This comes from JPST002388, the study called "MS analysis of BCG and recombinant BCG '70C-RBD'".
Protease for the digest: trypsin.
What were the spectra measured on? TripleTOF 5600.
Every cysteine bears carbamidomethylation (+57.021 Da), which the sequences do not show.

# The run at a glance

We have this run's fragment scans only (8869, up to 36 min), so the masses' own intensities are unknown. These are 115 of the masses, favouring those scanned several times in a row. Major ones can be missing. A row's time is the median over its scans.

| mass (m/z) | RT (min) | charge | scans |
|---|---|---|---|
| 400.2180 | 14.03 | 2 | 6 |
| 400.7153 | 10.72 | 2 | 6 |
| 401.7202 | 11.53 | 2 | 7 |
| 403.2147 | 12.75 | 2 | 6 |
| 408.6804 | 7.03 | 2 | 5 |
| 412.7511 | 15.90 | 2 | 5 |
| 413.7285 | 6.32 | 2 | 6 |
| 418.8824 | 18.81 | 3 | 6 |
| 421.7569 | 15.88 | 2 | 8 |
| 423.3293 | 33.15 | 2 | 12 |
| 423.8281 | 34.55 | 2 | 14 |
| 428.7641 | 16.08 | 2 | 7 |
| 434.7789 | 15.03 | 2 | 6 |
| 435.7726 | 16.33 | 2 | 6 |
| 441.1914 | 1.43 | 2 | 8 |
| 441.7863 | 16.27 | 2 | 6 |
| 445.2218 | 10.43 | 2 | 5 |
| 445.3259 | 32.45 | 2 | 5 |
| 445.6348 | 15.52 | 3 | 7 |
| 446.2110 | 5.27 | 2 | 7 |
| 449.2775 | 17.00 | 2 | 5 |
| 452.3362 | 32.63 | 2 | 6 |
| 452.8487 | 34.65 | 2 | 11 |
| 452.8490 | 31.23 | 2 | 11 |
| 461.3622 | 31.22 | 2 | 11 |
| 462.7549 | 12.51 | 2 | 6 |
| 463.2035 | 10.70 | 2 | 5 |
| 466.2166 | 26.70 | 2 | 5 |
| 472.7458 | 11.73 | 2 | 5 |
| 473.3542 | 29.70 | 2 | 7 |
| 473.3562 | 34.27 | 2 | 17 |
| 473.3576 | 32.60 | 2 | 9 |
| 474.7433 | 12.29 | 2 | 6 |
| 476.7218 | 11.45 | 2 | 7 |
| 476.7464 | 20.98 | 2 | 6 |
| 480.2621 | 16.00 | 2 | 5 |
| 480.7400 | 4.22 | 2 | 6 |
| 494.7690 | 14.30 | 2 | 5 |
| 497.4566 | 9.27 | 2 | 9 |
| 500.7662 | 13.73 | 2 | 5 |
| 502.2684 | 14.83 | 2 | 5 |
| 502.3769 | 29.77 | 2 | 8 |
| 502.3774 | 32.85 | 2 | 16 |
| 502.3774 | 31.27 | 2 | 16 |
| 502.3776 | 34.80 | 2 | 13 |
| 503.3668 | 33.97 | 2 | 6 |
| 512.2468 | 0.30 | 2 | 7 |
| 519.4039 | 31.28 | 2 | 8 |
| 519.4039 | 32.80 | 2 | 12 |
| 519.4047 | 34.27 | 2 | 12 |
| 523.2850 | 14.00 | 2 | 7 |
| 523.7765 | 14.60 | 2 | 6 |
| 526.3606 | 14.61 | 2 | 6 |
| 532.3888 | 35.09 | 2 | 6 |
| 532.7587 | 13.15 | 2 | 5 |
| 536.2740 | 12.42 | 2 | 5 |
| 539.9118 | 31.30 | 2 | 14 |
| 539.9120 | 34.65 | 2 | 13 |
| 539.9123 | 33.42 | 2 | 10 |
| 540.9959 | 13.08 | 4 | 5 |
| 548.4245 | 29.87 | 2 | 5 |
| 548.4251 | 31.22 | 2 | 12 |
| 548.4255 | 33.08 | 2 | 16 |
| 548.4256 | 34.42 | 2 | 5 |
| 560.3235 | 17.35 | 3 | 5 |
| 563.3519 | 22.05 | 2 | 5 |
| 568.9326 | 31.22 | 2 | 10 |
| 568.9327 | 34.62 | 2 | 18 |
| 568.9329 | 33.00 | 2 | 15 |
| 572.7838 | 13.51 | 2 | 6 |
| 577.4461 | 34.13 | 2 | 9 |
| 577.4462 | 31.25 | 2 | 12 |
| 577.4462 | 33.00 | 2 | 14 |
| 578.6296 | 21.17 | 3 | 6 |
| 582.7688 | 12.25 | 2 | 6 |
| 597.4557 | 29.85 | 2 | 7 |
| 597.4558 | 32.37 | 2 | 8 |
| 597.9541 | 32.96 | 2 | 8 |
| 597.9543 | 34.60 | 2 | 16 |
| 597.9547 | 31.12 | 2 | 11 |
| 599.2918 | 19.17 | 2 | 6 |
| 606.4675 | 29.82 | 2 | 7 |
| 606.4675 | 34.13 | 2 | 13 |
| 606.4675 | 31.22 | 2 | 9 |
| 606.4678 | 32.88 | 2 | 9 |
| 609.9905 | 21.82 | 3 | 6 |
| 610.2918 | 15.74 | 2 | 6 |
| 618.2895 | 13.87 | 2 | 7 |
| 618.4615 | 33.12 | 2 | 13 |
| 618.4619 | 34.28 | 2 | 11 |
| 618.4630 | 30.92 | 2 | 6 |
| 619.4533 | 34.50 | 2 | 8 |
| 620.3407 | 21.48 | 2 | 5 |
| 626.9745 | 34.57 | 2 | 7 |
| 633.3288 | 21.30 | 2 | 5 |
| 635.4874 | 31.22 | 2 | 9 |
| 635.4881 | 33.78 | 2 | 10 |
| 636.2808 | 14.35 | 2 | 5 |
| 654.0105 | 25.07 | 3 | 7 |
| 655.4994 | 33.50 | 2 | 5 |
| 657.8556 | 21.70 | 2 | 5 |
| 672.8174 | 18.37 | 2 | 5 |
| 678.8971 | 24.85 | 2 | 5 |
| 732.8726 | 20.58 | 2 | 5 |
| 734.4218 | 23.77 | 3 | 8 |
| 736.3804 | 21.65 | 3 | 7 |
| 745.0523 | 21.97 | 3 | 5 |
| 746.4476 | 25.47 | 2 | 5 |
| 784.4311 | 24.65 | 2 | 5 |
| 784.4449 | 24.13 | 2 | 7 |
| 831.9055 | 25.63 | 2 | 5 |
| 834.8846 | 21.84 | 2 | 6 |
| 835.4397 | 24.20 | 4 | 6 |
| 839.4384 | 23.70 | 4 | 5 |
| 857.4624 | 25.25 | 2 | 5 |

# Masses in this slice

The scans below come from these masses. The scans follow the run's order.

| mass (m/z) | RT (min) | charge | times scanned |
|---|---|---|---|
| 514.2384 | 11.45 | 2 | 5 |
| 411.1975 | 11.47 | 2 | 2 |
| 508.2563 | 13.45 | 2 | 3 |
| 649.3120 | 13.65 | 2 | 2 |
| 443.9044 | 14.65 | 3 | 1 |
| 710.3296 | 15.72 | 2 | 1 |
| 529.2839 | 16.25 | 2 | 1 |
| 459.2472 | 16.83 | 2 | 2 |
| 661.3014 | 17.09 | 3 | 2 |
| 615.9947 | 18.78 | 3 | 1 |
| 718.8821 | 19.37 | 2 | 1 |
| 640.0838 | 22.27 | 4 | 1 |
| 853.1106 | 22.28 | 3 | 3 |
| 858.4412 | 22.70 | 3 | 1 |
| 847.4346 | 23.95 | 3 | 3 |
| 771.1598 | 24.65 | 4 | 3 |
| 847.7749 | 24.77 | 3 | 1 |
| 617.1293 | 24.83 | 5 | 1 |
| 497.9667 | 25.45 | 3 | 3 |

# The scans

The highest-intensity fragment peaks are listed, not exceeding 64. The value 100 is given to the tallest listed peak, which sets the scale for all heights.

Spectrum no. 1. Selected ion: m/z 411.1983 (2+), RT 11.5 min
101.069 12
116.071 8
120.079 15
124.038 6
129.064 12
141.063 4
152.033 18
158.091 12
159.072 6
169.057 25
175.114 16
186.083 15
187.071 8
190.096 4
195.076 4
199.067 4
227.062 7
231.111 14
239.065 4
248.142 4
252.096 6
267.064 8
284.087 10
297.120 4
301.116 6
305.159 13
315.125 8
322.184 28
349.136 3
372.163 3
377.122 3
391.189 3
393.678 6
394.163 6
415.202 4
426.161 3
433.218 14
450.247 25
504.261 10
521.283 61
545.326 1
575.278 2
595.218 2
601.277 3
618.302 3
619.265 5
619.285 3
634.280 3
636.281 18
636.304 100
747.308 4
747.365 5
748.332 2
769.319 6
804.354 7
Rank 1: GQDAQFR - 98%
Peaks accounted for: {"101.07": "Q immonium", "120.08": "F immonium", "158.09": "a2", "169.06": "b2-NH3", "187.07": "int. DA", "284.09": "b3-NH3", "301.12": "b3", "305.16": "y2-NH3", "322.18": "y2", "433.22": "y3-NH3", "450.25": "y3", "504.26": "y4-NH3", "521.28": "y4", "618.30": "y5-H2O", "619.29": "y5-NH3", "636.30": "y5"}

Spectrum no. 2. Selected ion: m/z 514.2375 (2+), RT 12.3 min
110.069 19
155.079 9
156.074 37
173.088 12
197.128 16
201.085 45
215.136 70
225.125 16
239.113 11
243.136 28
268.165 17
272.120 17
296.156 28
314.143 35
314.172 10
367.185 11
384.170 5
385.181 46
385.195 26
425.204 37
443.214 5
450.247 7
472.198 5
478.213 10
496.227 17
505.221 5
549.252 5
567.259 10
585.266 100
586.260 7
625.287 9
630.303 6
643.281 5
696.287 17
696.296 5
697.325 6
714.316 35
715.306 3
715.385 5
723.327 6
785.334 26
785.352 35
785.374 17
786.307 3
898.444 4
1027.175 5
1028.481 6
Rank 1: ELAEAEAGTH - 99%
Peaks accounted for: {"110.07": "H immonium", "156.07": "y1", "201.09": "int. AE", "215.14": "a2", "225.13": "b2-H2O", "239.11": "y2-H2O", "243.14": "b2", "296.16": "b3-H2O", "314.14": "y3", "314.17": "b3", "384.17": "y8-H2O++", "385.18": "y4", "425.20": "b4-H2O", "443.21": "b4", "567.26": "y6-H2O", "585.27": "y6", "625.29": "b6-H2O", "643.28": "b6", "696.30": "y7-H2O", "714.32": "b7", "785.33": "y8", "898.44": "y9"}

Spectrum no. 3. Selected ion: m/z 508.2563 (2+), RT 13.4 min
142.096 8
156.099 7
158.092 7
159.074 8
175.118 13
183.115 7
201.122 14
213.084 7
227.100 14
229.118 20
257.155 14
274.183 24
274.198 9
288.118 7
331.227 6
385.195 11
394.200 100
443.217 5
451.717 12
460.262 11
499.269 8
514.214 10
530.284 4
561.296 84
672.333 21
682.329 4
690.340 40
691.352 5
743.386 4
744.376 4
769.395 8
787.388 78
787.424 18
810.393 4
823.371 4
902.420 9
Rank 1: IDPETGEVR - 99%
Peaks accounted for: {"158.09": "y1-NH3", "175.12": "y1", "201.12": "a2", "227.10": "int. PE", "229.12": "b2", "274.18": "y2", "288.12": "int. ETG", "385.20": "y7-H2O++", "394.20": "y7++", "443.22": "y4-NH3", "451.72": "y8++", "514.21": "int. PETGE", "561.30": "y5", "672.33": "y6-H2O", "690.34": "y6", "769.40": "y7-H2O", "787.39": "y7", "823.37": "b8-H2O", "902.42": "y8"}

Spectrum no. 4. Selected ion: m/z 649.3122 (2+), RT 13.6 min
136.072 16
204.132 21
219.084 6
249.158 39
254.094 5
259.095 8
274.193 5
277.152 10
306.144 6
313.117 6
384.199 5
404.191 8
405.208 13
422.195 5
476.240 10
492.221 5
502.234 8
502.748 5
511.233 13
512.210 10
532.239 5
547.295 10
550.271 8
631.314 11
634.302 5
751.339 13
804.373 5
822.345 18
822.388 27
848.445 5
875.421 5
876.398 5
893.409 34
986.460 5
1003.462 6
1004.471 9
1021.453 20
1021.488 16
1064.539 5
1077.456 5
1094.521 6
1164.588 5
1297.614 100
Rank 1: YLQAASNGAW(+31.99)GK - 90%
Peaks accounted for: {"136.07": "Y immonium", "204.13": "y2", "249.16": "a2", "277.15": "b2", "404.19": "y3-H2O", "405.21": "b3", "422.20": "y3", "476.24": "b4", "502.23": "y10-H2O++", "511.23": "y10++", "547.30": "b5", "550.27": "y5", "634.30": "b6", "751.34": "y7", "804.37": "y8-H2O", "822.39": "y8", "876.40": "y9-NH3", "893.41": "y9", "1003.46": "y10-H2O", "1021.45": "y10", "1077.46": "b10-NH3", "1297.61": "precursor"}

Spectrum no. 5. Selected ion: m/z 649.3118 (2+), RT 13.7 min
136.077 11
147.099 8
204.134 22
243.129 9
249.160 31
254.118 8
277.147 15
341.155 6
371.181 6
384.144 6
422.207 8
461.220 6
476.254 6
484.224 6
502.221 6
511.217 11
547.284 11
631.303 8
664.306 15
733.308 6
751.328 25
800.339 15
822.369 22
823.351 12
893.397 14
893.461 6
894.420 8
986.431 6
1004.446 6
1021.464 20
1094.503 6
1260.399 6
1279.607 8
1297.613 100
The same precursor as scan 4 and at about the same time. The peaks in common include that scan's b5, y2, y7, y9 and y10.
Rank 1: YLQAASNGAW(+31.99)GK - 90%
Peaks accounted for: {"136.08": "Y immonium", "204.13": "y2", "249.16": "a2", "422.21": "y3", "476.25": "b4", "547.28": "b5", "664.31": "y6", "751.33": "y7", "822.37": "y8", "893.40": "y9", "1004.45": "y10-NH3", "1021.46": "y10", "1094.50": "b10", "1297.61": "precursor"}

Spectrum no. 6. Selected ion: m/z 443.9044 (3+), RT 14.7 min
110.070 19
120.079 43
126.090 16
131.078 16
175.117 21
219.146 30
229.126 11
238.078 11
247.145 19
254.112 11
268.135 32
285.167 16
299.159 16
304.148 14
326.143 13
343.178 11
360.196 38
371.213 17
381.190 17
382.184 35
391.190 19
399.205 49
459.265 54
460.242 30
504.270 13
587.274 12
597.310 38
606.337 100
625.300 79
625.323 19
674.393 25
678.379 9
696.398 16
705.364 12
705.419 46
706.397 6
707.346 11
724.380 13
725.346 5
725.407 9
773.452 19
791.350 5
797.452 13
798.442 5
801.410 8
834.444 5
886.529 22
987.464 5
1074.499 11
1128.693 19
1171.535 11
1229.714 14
Rank 1: QRNPEVFVNAR - 99%
Peaks accounted for: {"120.08": "F immonium", "175.12": "y1", "219.15": "int. VF-CO", "229.13": "y2-NH3", "247.15": "int. VF", "285.17": "b2", "304.15": "b5-H2O++", "343.18": "y3-NH3", "360.20": "y3", "371.21": "a3", "382.18": "b3-NH3", "399.21": "b3", "459.27": "y4", "597.31": "a5", "606.34": "y5", "625.30": "b5", "707.35": "b6-NH3", "724.38": "b6", "834.44": "y7"}

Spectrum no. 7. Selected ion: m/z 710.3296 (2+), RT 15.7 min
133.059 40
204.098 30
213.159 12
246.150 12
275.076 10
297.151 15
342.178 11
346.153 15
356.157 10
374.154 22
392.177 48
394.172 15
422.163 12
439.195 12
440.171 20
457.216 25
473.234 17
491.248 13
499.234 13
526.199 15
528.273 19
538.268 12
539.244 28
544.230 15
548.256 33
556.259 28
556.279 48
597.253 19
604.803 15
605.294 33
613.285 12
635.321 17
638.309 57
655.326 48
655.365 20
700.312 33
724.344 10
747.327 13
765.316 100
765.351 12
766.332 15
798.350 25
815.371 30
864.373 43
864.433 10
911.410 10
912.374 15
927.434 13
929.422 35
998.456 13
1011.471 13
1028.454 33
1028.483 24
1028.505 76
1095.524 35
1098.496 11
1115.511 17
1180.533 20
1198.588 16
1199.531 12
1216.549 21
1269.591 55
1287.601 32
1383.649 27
Rank 1: VGNADVVCGGVSTAN - 99%
Peaks accounted for: {"133.06": "y1", "204.10": "y2", "342.18": "b4", "392.18": "y4", "439.20": "b5-H2O", "440.17": "b5-NH3", "473.23": "y5-H2O", "491.25": "y5", "538.27": "b6-H2O", "539.24": "b6-NH3", "556.28": "b6", "605.29": "y7", "638.31": "b7-NH3", "765.32": "y8", "798.35": "b8-NH3", "815.37": "b8", "864.37": "y9", "911.41": "b10-H2O", "912.37": "b10-NH3", "929.42": "b10", "1011.47": "b11-NH3", "1028.48": "b11", "1098.50": "b12-NH3", "1115.51": "b12", "1199.53": "b13-NH3", "1216.55": "b13", "1269.59": "b14-H2O", "1287.60": "b14"}

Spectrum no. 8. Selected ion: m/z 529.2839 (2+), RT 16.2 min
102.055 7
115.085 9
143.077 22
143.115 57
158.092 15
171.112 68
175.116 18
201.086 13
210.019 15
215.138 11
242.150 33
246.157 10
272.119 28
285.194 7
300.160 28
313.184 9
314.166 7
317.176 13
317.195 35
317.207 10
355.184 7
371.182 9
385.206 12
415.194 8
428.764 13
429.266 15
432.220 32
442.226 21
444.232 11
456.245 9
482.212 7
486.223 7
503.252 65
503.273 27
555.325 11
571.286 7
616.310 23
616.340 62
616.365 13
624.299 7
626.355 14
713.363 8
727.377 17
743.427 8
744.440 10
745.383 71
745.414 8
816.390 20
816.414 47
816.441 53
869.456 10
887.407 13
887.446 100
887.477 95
Rank 1: AVAAELADAAR - 99%
Peaks accounted for: {"102.06": "E immonium", "143.12": "a2", "158.09": "y1-NH3", "171.11": "b2", "175.12": "y1", "201.09": "int. AE", "242.15": "b3", "246.16": "y2", "285.19": "a4", "300.16": "y6-NH3++", "313.18": "b4", "317.20": "y3", "385.21": "int. AAEL", "415.19": "y4-NH3", "432.22": "y4", "442.23": "b5", "444.23": "y9++", "486.22": "y5-NH3", "503.25": "y5", "616.34": "y6", "626.36": "b7", "727.38": "y7-H2O", "745.38": "y7", "816.41": "y8", "869.46": "y9-H2O", "887.45": "y9"}

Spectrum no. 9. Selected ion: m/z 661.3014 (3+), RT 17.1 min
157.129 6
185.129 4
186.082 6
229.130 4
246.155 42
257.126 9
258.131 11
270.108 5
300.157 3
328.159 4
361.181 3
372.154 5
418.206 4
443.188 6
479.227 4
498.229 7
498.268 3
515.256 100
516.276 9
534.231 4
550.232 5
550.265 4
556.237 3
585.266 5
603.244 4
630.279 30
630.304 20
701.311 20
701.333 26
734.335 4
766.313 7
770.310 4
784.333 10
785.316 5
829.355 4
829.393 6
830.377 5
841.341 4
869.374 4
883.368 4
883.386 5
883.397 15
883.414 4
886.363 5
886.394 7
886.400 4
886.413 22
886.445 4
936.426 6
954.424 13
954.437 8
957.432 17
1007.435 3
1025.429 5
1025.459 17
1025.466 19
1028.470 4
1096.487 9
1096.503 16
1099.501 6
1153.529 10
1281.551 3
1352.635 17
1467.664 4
Rank 1: ALDSM(+15.99)SYVAAAGQADPGDAR - 99%
Peaks accounted for: {"185.13": "b2", "229.13": "y2-NH3", "246.16": "y2", "257.13": "int. AGQ", "258.13": "y5++", "270.11": "int. DPG", "300.16": "b3", "328.16": "int. AAGQ", "361.18": "y3", "372.15": "int. GQAD", "418.21": "y4", "479.23": "y10++", "498.23": "y5-NH3", "515.26": "y5", "534.23": "b5", "550.27": "y12++", "603.24": "b6-H2O", "630.28": "y6", "701.31": "y7", "766.31": "b7-H2O", "784.33": "b7", "829.39": "y8", "869.37": "y9-NH3", "883.39": "b8", "886.40": "y9", "936.43": "b9-H2O", "954.42": "b9", "957.43": "y10", "1007.44": "b10-H2O", "1025.46": "b10", "1028.47": "y11", "1096.50": "b11", "1099.50": "y12", "1153.53": "b12", "1352.64": "b14", "1467.66": "b15"}

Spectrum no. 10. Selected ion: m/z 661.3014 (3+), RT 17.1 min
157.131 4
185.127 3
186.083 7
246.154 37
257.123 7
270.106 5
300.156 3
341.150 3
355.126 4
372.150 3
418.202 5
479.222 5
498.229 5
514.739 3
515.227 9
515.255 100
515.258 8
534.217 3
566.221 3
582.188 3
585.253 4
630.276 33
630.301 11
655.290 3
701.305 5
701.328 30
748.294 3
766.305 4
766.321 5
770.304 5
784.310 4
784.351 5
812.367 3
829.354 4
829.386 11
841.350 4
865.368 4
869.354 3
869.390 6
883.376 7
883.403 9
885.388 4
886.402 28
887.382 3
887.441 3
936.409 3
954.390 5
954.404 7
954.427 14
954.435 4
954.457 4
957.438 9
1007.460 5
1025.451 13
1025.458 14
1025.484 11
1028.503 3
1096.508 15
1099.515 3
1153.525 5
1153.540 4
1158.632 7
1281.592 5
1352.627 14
Same precursor as scan 9 and at about the same time. The peaks in common include that scan's y5, y6, y7, y8, y9, y10, y10++ and y12.
Rank 1: ALDSM(+15.99)SYVAAAGQADPGDAR - 99%
Peaks accounted for: {"157.13": "a2", "185.13": "b2", "246.15": "y2", "257.12": "int. AGQ", "270.11": "int. DPG", "300.16": "b3", "372.15": "int. GQAD", "418.20": "y4", "479.22": "y10++", "498.23": "y5-NH3", "514.74": "y11++", "515.26": "y5", "534.22": "b5", "630.28": "y6", "655.29": "precursor-H2O+++", "701.33": "y7", "766.31": "b7-H2O", "784.31": "b7", "812.37": "y8-NH3", "829.39": "y8", "865.37": "b8-H2O", "869.39": "y9-NH3", "883.38": "b8", "886.40": "y9", "936.41": "b9-H2O", "954.43": "b9", "957.44": "y10", "1007.46": "b10-H2O", "1025.46": "b10", "1096.51": "b11", "1099.52": "y12", "1153.53": "b12", "1281.59": "b13", "1352.63": "b14"}

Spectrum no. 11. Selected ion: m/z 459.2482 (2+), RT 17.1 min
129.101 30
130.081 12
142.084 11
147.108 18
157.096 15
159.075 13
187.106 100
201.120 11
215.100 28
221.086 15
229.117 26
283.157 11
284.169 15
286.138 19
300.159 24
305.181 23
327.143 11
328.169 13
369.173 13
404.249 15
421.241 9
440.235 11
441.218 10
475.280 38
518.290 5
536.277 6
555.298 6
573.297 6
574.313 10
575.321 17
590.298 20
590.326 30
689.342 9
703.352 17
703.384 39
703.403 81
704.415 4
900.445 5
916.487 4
Rank 1: DVLDAVSAK - 99%
Peaks accounted for: {"129.10": "y1-H2O", "159.08": "int. SA", "187.11": "a2", "201.12": "y2-NH3", "215.10": "b2", "229.12": "int. LD", "286.14": "int. DAV", "305.18": "y3", "404.25": "y4", "475.28": "y5", "573.30": "y6-NH3", "590.33": "y6", "703.40": "y7"}

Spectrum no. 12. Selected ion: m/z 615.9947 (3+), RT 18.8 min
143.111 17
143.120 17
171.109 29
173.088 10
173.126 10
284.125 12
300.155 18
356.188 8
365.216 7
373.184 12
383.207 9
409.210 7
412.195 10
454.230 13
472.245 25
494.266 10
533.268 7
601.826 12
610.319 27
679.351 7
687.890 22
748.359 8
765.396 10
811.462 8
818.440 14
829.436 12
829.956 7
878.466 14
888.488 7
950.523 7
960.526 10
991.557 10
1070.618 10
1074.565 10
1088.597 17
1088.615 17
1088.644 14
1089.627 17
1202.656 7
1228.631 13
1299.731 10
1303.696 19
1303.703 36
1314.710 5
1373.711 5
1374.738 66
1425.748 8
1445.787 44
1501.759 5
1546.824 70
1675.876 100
Rank 1: AVETAATNPLIRDEFAK - 99%
Peaks accounted for: {"143.12": "a2", "300.16": "b3", "365.22": "y3", "454.23": "b5-H2O", "472.25": "b5", "494.27": "y4", "601.83": "y10++", "610.32": "precursor-NH3+++", "679.35": "y12-NH3++", "748.36": "y6-NH3", "765.40": "y6", "829.44": "y15-H2O++", "878.47": "y7", "991.56": "y8", "1070.62": "y9-H2O", "1088.62": "y9", "1089.63": "y9 M+1", "1202.66": "y10", "1303.70": "y11", "1374.74": "y12", "1445.79": "y13", "1546.82": "y14", "1675.88": "y15"}

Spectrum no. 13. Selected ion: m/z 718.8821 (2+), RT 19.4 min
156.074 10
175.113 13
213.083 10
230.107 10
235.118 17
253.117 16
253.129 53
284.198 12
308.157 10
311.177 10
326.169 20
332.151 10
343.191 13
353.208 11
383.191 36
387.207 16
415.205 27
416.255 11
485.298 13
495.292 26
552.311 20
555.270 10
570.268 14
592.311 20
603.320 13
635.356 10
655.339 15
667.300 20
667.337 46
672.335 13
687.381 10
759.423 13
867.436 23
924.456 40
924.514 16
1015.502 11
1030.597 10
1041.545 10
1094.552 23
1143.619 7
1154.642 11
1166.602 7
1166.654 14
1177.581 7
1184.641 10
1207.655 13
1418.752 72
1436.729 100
Rank 1: QTIGLGTVPM(+15.99)AVPH - 99%
Peaks accounted for: {"156.07": "y1", "213.08": "b2-NH3", "235.12": "y2-H2O", "253.13": "y2", "284.20": "int. IGL", "326.17": "b3-NH3", "343.19": "b3", "383.19": "b4-NH3", "495.29": "b5-H2O", "552.31": "b6-H2O", "570.27": "y5", "603.32": "y6-CH4SO", "867.44": "y8", "924.46": "y9", "1094.55": "y11", "1166.60": "b12-H2O", "1184.64": "b12", "1207.66": "y12"}

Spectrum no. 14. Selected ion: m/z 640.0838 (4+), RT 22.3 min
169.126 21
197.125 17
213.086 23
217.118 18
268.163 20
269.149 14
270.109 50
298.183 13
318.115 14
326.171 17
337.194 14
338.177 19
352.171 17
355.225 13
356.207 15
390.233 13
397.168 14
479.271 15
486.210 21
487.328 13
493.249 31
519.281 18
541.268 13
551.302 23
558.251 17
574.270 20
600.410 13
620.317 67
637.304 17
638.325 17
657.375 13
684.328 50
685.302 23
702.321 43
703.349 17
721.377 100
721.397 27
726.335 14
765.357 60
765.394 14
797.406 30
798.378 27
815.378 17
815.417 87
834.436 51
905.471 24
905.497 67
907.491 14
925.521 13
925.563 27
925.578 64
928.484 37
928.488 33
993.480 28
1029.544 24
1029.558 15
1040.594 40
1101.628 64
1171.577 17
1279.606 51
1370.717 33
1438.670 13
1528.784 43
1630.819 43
Rank 1: QLNM(+15.99)AQIITSAGPDPVAITTESVGK - 99%
Peaks accounted for: {"213.09": "int. PD", "270.11": "int. GPD", "338.18": "b3-H2O", "390.23": "y4", "486.21": "b4-NH3", "519.28": "y5", "551.30": "y11++", "574.27": "b5", "620.32": "y6", "638.33": "b6-CH4SO", "685.30": "b6-NH3", "702.32": "b6", "703.35": "y7-H2O", "721.38": "y7", "797.41": "b7-H2O", "798.38": "b7-NH3", "815.42": "b7", "905.50": "y9", "928.49": "b8", "1029.54": "b9", "1101.63": "y11", "1370.72": "y14", "1528.78": "y16"}

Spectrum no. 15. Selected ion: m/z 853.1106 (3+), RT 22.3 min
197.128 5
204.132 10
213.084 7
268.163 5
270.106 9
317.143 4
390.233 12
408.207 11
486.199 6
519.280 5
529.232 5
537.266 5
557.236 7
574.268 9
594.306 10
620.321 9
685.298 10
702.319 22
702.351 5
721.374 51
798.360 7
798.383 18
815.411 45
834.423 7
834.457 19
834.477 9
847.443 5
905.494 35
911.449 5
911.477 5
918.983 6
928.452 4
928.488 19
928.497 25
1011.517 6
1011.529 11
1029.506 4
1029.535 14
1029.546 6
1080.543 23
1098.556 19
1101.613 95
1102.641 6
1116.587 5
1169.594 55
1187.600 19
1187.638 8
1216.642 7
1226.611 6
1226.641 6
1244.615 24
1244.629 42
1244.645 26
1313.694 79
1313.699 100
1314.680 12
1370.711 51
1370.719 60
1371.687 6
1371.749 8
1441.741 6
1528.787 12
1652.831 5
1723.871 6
The same neutral mass as scan 14, at another charge and at about the same time. The peaks in common include scan 14's y4, y5, y6, y7, y9, y11, y14 and y16.
Rank 1: QLNM(+15.99)AQIITSAGPDPVAITTESVGK - 99%
Peaks accounted for: {"197.13": "int. PV", "204.13": "y2", "270.11": "int. GPD", "317.14": "int. TSAG", "390.23": "y4", "486.20": "b4-NH3", "519.28": "y5", "557.24": "b5-NH3", "574.27": "b5", "620.32": "y6", "685.30": "b6-NH3", "702.32": "b6", "721.37": "y7", "798.38": "b7-NH3", "815.41": "b7", "834.46": "y8", "847.44": "precursor-NH3+++", "905.49": "y9", "911.48": "b8-NH3", "928.49": "b8", "928.50": "y19++", "1011.53": "b9-H2O", "1029.54": "b9", "1098.56": "b10-H2O", "1101.61": "y11", "1116.59": "b10", "1169.59": "b11-H2O", "1187.60": "b11", "1216.64": "y12", "1226.61": "b12-H2O", "1244.63": "b12", "1313.69": "y13", "1370.72": "y14", "1441.74": "y15", "1528.79": "y16", "1652.83": "b16", "1723.87": "b17"}

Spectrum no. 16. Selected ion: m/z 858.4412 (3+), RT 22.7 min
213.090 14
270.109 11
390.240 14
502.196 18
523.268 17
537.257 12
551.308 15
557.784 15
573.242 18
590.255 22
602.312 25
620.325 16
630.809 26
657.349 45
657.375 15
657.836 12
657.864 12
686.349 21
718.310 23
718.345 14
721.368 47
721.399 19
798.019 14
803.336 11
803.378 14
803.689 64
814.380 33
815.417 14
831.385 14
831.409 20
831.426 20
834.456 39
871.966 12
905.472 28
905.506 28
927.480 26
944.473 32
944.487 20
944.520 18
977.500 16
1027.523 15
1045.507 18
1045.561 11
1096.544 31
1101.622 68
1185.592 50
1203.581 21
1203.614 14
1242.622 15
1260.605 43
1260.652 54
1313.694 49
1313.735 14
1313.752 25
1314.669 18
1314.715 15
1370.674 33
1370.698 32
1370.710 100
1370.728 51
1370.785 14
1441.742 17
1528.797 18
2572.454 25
Compared with scan 15, the neutral mass is about 15.99 Da heavier. The peaks in common include scan 15's y7, y8, y9, y11, y13, y14, y15 and y16. Shifted by that mass: that scan's b5 to 590.26, b6 to 718.31, b7 to 831.41, b8 to 944.49, b11 to 1203.61.
Rank 1: QLNM(+31.99)AQIITSAGPDPVAITTESVGK - 85% or something unlisted - 15%
Peaks accounted for: {"270.11": "int. GPD", "390.24": "y4", "502.20": "b4-NH3", "551.31": "y11++", "573.24": "b5-NH3", "590.26": "b5", "602.31": "y6-H2O", "620.33": "y6", "657.35": "y13++", "718.31": "b6", "721.37": "y7", "814.38": "b7-NH3", "815.42": "y17++", "831.41": "b7", "834.46": "y8", "871.97": "y18++", "905.51": "y9", "944.49": "b8", "1027.52": "b9-H2O", "1101.62": "y11", "1185.59": "b11-H2O", "1203.61": "b11", "1242.62": "b12-H2O", "1260.61": "b12", "1313.69": "y13", "1370.71": "y14", "1441.74": "y15", "1528.80": "y16"}

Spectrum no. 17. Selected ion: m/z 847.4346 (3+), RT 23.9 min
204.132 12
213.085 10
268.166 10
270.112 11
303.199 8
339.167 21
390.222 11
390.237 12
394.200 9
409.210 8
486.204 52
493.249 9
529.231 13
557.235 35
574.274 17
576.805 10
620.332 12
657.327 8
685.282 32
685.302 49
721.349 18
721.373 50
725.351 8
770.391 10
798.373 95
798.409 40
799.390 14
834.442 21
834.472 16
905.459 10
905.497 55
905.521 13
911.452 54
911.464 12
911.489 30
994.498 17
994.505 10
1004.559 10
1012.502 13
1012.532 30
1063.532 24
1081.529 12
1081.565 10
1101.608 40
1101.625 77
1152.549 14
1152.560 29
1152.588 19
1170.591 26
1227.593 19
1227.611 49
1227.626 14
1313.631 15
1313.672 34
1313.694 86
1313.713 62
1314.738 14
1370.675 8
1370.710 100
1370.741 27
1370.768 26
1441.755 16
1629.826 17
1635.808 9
Relative to scan 14, this peptide measures about 17.02 Da lighter. The peaks in common include that scan's y4, y6, y7, y9, y11 and y14. Shifted by that mass: scan 14's b5 to 557.24, b6 to 685.30, b8 to 911.46, b9 to 1012.50.
Rank 1: (-17.03)-QLNM(+15.99)AQIITSAGPDPVAITTESVGK - 99%
Peaks accounted for: {"204.13": "y2", "213.09": "int. PD", "268.17": "int. PVA", "303.20": "y3", "339.17": "b3", "390.24": "y4", "409.21": "int. PDPV", "486.20": "b4", "557.24": "b5", "620.33": "y6", "685.30": "b6", "721.37": "y7", "770.39": "a7", "798.37": "b7", "834.44": "y8", "905.50": "y9", "911.46": "b8", "994.51": "b9-H2O", "1004.56": "y10", "1012.50": "b9", "1081.53": "b10-H2O", "1101.61": "y11", "1152.56": "b11-H2O", "1170.59": "b11", "1227.61": "b12", "1313.69": "y13", "1370.71": "y14", "1441.76": "y15", "1629.83": "y17", "1635.81": "b16"}

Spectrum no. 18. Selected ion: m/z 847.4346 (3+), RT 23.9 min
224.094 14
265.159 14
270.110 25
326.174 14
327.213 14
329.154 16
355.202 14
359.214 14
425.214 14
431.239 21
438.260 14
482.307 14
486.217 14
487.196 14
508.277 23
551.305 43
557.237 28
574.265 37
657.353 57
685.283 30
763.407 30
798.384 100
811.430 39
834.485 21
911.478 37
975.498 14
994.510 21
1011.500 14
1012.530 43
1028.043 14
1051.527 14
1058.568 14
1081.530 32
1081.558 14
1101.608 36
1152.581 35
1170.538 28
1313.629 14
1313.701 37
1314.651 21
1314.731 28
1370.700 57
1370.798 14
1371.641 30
The same precursor as scan 17 and at about the same time. Recurring here: that scan's b5, b7, b8, y11, y13 and y14.
Rank 1: (-17.03)-QLNM(+15.99)AQIITSAGPDPVAITTESVGK - 90%
Peaks accounted for: {"270.11": "int. GPD", "551.31": "y11++", "557.24": "b5", "657.35": "y13++", "798.38": "b7", "911.48": "b8", "994.51": "b9-H2O", "1012.53": "b9", "1028.04": "y21++", "1081.53": "b10-H2O", "1101.61": "y11", "1152.58": "b11-H2O", "1313.70": "y13", "1370.70": "y14"}

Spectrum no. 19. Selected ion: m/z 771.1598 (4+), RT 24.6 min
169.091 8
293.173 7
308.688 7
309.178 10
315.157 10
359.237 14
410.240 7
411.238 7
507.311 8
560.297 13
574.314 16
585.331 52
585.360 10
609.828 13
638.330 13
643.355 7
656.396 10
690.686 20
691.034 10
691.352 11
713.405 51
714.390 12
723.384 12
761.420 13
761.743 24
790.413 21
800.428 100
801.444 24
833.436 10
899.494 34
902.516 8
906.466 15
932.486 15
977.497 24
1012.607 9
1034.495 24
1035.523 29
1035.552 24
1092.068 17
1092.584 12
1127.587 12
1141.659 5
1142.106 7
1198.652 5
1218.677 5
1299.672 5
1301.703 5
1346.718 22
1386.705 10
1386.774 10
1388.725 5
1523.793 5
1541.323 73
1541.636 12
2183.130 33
Rank 1: RVPGPHFDAGIAGAVLHSTADLVSGAPELAR - 99%
Peaks accounted for: {"293.17": "y5++", "359.24": "y3", "507.31": "b5", "574.31": "b11++", "585.33": "y5", "609.83": "b12++", "638.33": "b13++", "690.69": "b21+++", "713.41": "y7", "714.39": "b15-H2O++", "723.38": "b15++", "761.42": "b23+++", "790.41": "b24+++", "800.43": "y8", "899.49": "y9", "906.47": "b8", "932.49": "y19++", "977.50": "b9", "1035.52": "b21++", "1092.07": "b22++", "1127.59": "y11", "1198.65": "y12", "1299.67": "y13", "1346.72": "b14", "1386.71": "y14", "1523.79": "y15", "1541.32": "precursor++", "2183.13": "b22"}

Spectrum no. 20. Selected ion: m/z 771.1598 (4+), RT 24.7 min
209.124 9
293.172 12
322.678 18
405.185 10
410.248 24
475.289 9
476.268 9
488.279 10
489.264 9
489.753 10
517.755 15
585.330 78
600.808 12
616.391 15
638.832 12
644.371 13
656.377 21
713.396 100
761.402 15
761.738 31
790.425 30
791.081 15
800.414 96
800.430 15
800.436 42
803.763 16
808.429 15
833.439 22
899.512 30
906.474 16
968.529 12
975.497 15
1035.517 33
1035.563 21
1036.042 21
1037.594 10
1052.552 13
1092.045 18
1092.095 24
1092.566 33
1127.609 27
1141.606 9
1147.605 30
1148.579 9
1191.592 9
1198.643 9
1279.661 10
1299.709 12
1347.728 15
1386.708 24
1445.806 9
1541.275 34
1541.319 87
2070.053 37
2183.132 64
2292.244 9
Same precursor as scan 19 and at about the same time. Recurring here: that scan's y5, y5++, y7, y8, y9, y11, y12 and y14.
Rank 1: RVPGPHFDAGIAGAVLHSTADLVSGAPELAR - 99%
Peaks accounted for: {"293.17": "y5++", "410.25": "b4", "488.28": "y4", "517.76": "b10++", "585.33": "y5", "600.81": "b12-H2O++", "644.37": "b6", "656.38": "y6", "713.40": "y7", "761.40": "b23+++", "761.74": "b23+++ M+1", "790.43": "b24+++", "800.43": "y8", "899.51": "y9", "906.47": "b8", "1035.52": "b21++", "1127.61": "y11", "1141.61": "b23++", "1147.61": "b11", "1198.64": "y12", "1279.66": "y26-NH3++", "1299.71": "y13", "1386.71": "y14", "1541.32": "precursor++", "2070.05": "b21", "2183.13": "b22"}

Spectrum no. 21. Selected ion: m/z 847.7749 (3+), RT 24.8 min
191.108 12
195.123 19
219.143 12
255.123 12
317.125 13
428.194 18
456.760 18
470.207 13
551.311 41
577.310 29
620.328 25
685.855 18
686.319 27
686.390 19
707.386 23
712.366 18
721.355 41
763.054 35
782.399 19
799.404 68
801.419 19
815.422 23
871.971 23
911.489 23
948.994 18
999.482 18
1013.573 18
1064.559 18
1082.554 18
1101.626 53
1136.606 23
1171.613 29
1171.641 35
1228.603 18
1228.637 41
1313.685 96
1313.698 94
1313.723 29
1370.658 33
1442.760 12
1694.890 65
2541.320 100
Compared with scan 14, the neutral mass is about 16.00 Da lighter. The peaks in common include scan 14's y6, y11 and y11++. Moved by the same mass: scan 14's b6 to 686.32, b7 to 799.40.
Rank 1: QLNMAQIITSAGPDPVAITTESVGK - 90%
Peaks accounted for: {"470.21": "b4-NH3", "551.31": "y11++", "620.33": "y6", "685.86": "y14++", "686.32": "b6", "712.37": "y15-H2O++", "782.40": "b7-NH3", "799.40": "b7", "815.42": "y17++", "871.97": "y18++", "1082.55": "b10-H2O", "1101.63": "y11", "1171.61": "b11", "1228.64": "b12", "1313.70": "y13", "2541.32": "precursor"}

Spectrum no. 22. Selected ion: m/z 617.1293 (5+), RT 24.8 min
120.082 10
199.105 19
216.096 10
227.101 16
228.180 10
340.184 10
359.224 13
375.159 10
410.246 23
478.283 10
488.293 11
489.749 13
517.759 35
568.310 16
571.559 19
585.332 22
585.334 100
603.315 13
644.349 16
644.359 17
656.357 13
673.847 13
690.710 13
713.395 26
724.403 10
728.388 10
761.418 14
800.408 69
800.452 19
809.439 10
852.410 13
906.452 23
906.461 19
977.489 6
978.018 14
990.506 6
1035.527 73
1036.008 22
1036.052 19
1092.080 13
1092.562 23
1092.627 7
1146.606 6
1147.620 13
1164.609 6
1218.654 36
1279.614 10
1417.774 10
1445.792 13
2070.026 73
The same neutral mass as scan 19, at another charge and at about the same time. The peaks in common include that scan's b8, b9, b21++, b22++, b23+++, y5 and y7.
Rank 1: RVPGPHFDAGIAGAVLHSTADLVSGAPELAR - 99%
Peaks accounted for: {"120.08": "F immonium", "227.10": "int. PE", "228.18": "a2", "410.25": "b4", "517.76": "b10++", "568.31": "y5-NH3", "585.33": "y5", "644.36": "b6", "673.85": "b14++", "713.40": "y7", "728.39": "b22+++", "761.42": "b23+++", "809.44": "b25+++", "906.46": "b8", "977.49": "b9", "978.02": "b20++", "1035.53": "b21++", "1092.08": "b22++", "1147.62": "b11", "1218.65": "b12", "1417.77": "a15", "1445.79": "b15", "2070.03": "b21"}

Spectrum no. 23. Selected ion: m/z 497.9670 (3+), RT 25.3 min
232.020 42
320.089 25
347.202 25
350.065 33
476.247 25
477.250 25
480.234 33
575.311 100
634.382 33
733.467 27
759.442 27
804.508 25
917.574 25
Rank 1: LPNVPIVALVETAR - 90%
Peaks accounted for: {"347.20": "y3", "476.25": "y4", "575.31": "y5", "634.38": "b6", "733.47": "b7", "759.44": "y7", "804.51": "b8", "917.57": "b9"}

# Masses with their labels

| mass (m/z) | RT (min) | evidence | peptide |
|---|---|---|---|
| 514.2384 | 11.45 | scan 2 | ELAEAEAGTH |
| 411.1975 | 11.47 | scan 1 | GQDAQFR |
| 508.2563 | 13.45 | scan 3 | IDPETGEVR |
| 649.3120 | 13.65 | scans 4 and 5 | YLQAASNGAW(+31.99)GK |
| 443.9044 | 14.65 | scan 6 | QRNPEVFVNAR |
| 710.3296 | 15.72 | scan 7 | VGNADVVCGGVSTAN |
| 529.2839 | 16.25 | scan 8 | AVAAELADAAR |
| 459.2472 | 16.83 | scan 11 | DVLDAVSAK |
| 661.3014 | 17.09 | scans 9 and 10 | ALDSM(+15.99)SYVAAAGQADPGDAR |
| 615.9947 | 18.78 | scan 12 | AVETAATNPLIRDEFAK |
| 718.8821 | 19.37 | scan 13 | QTIGLGTVPM(+15.99)AVPH |
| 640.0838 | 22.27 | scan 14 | QLNM(+15.99)AQIITSAGPDPVAITTESVGK |
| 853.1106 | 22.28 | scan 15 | QLNM(+15.99)AQIITSAGPDPVAITTESVGK |
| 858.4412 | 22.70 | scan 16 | QLNM(+31.99)AQIITSAGPDPVAITTESVGK |
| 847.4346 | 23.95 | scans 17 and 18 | (-17.03)-QLNM(+15.99)AQIITSAGPDPVAITTESVGK |
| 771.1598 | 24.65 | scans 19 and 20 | RVPGPHFDAGIAGAVLHSTADLVSGAPELAR |
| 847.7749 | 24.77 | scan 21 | QLNMAQIITSAGPDPVAITTESVGK |
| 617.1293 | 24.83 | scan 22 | RVPGPHFDAGIAGAVLHSTADLVSGAPELAR |
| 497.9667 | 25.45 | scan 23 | LPNVPIVALVETAR |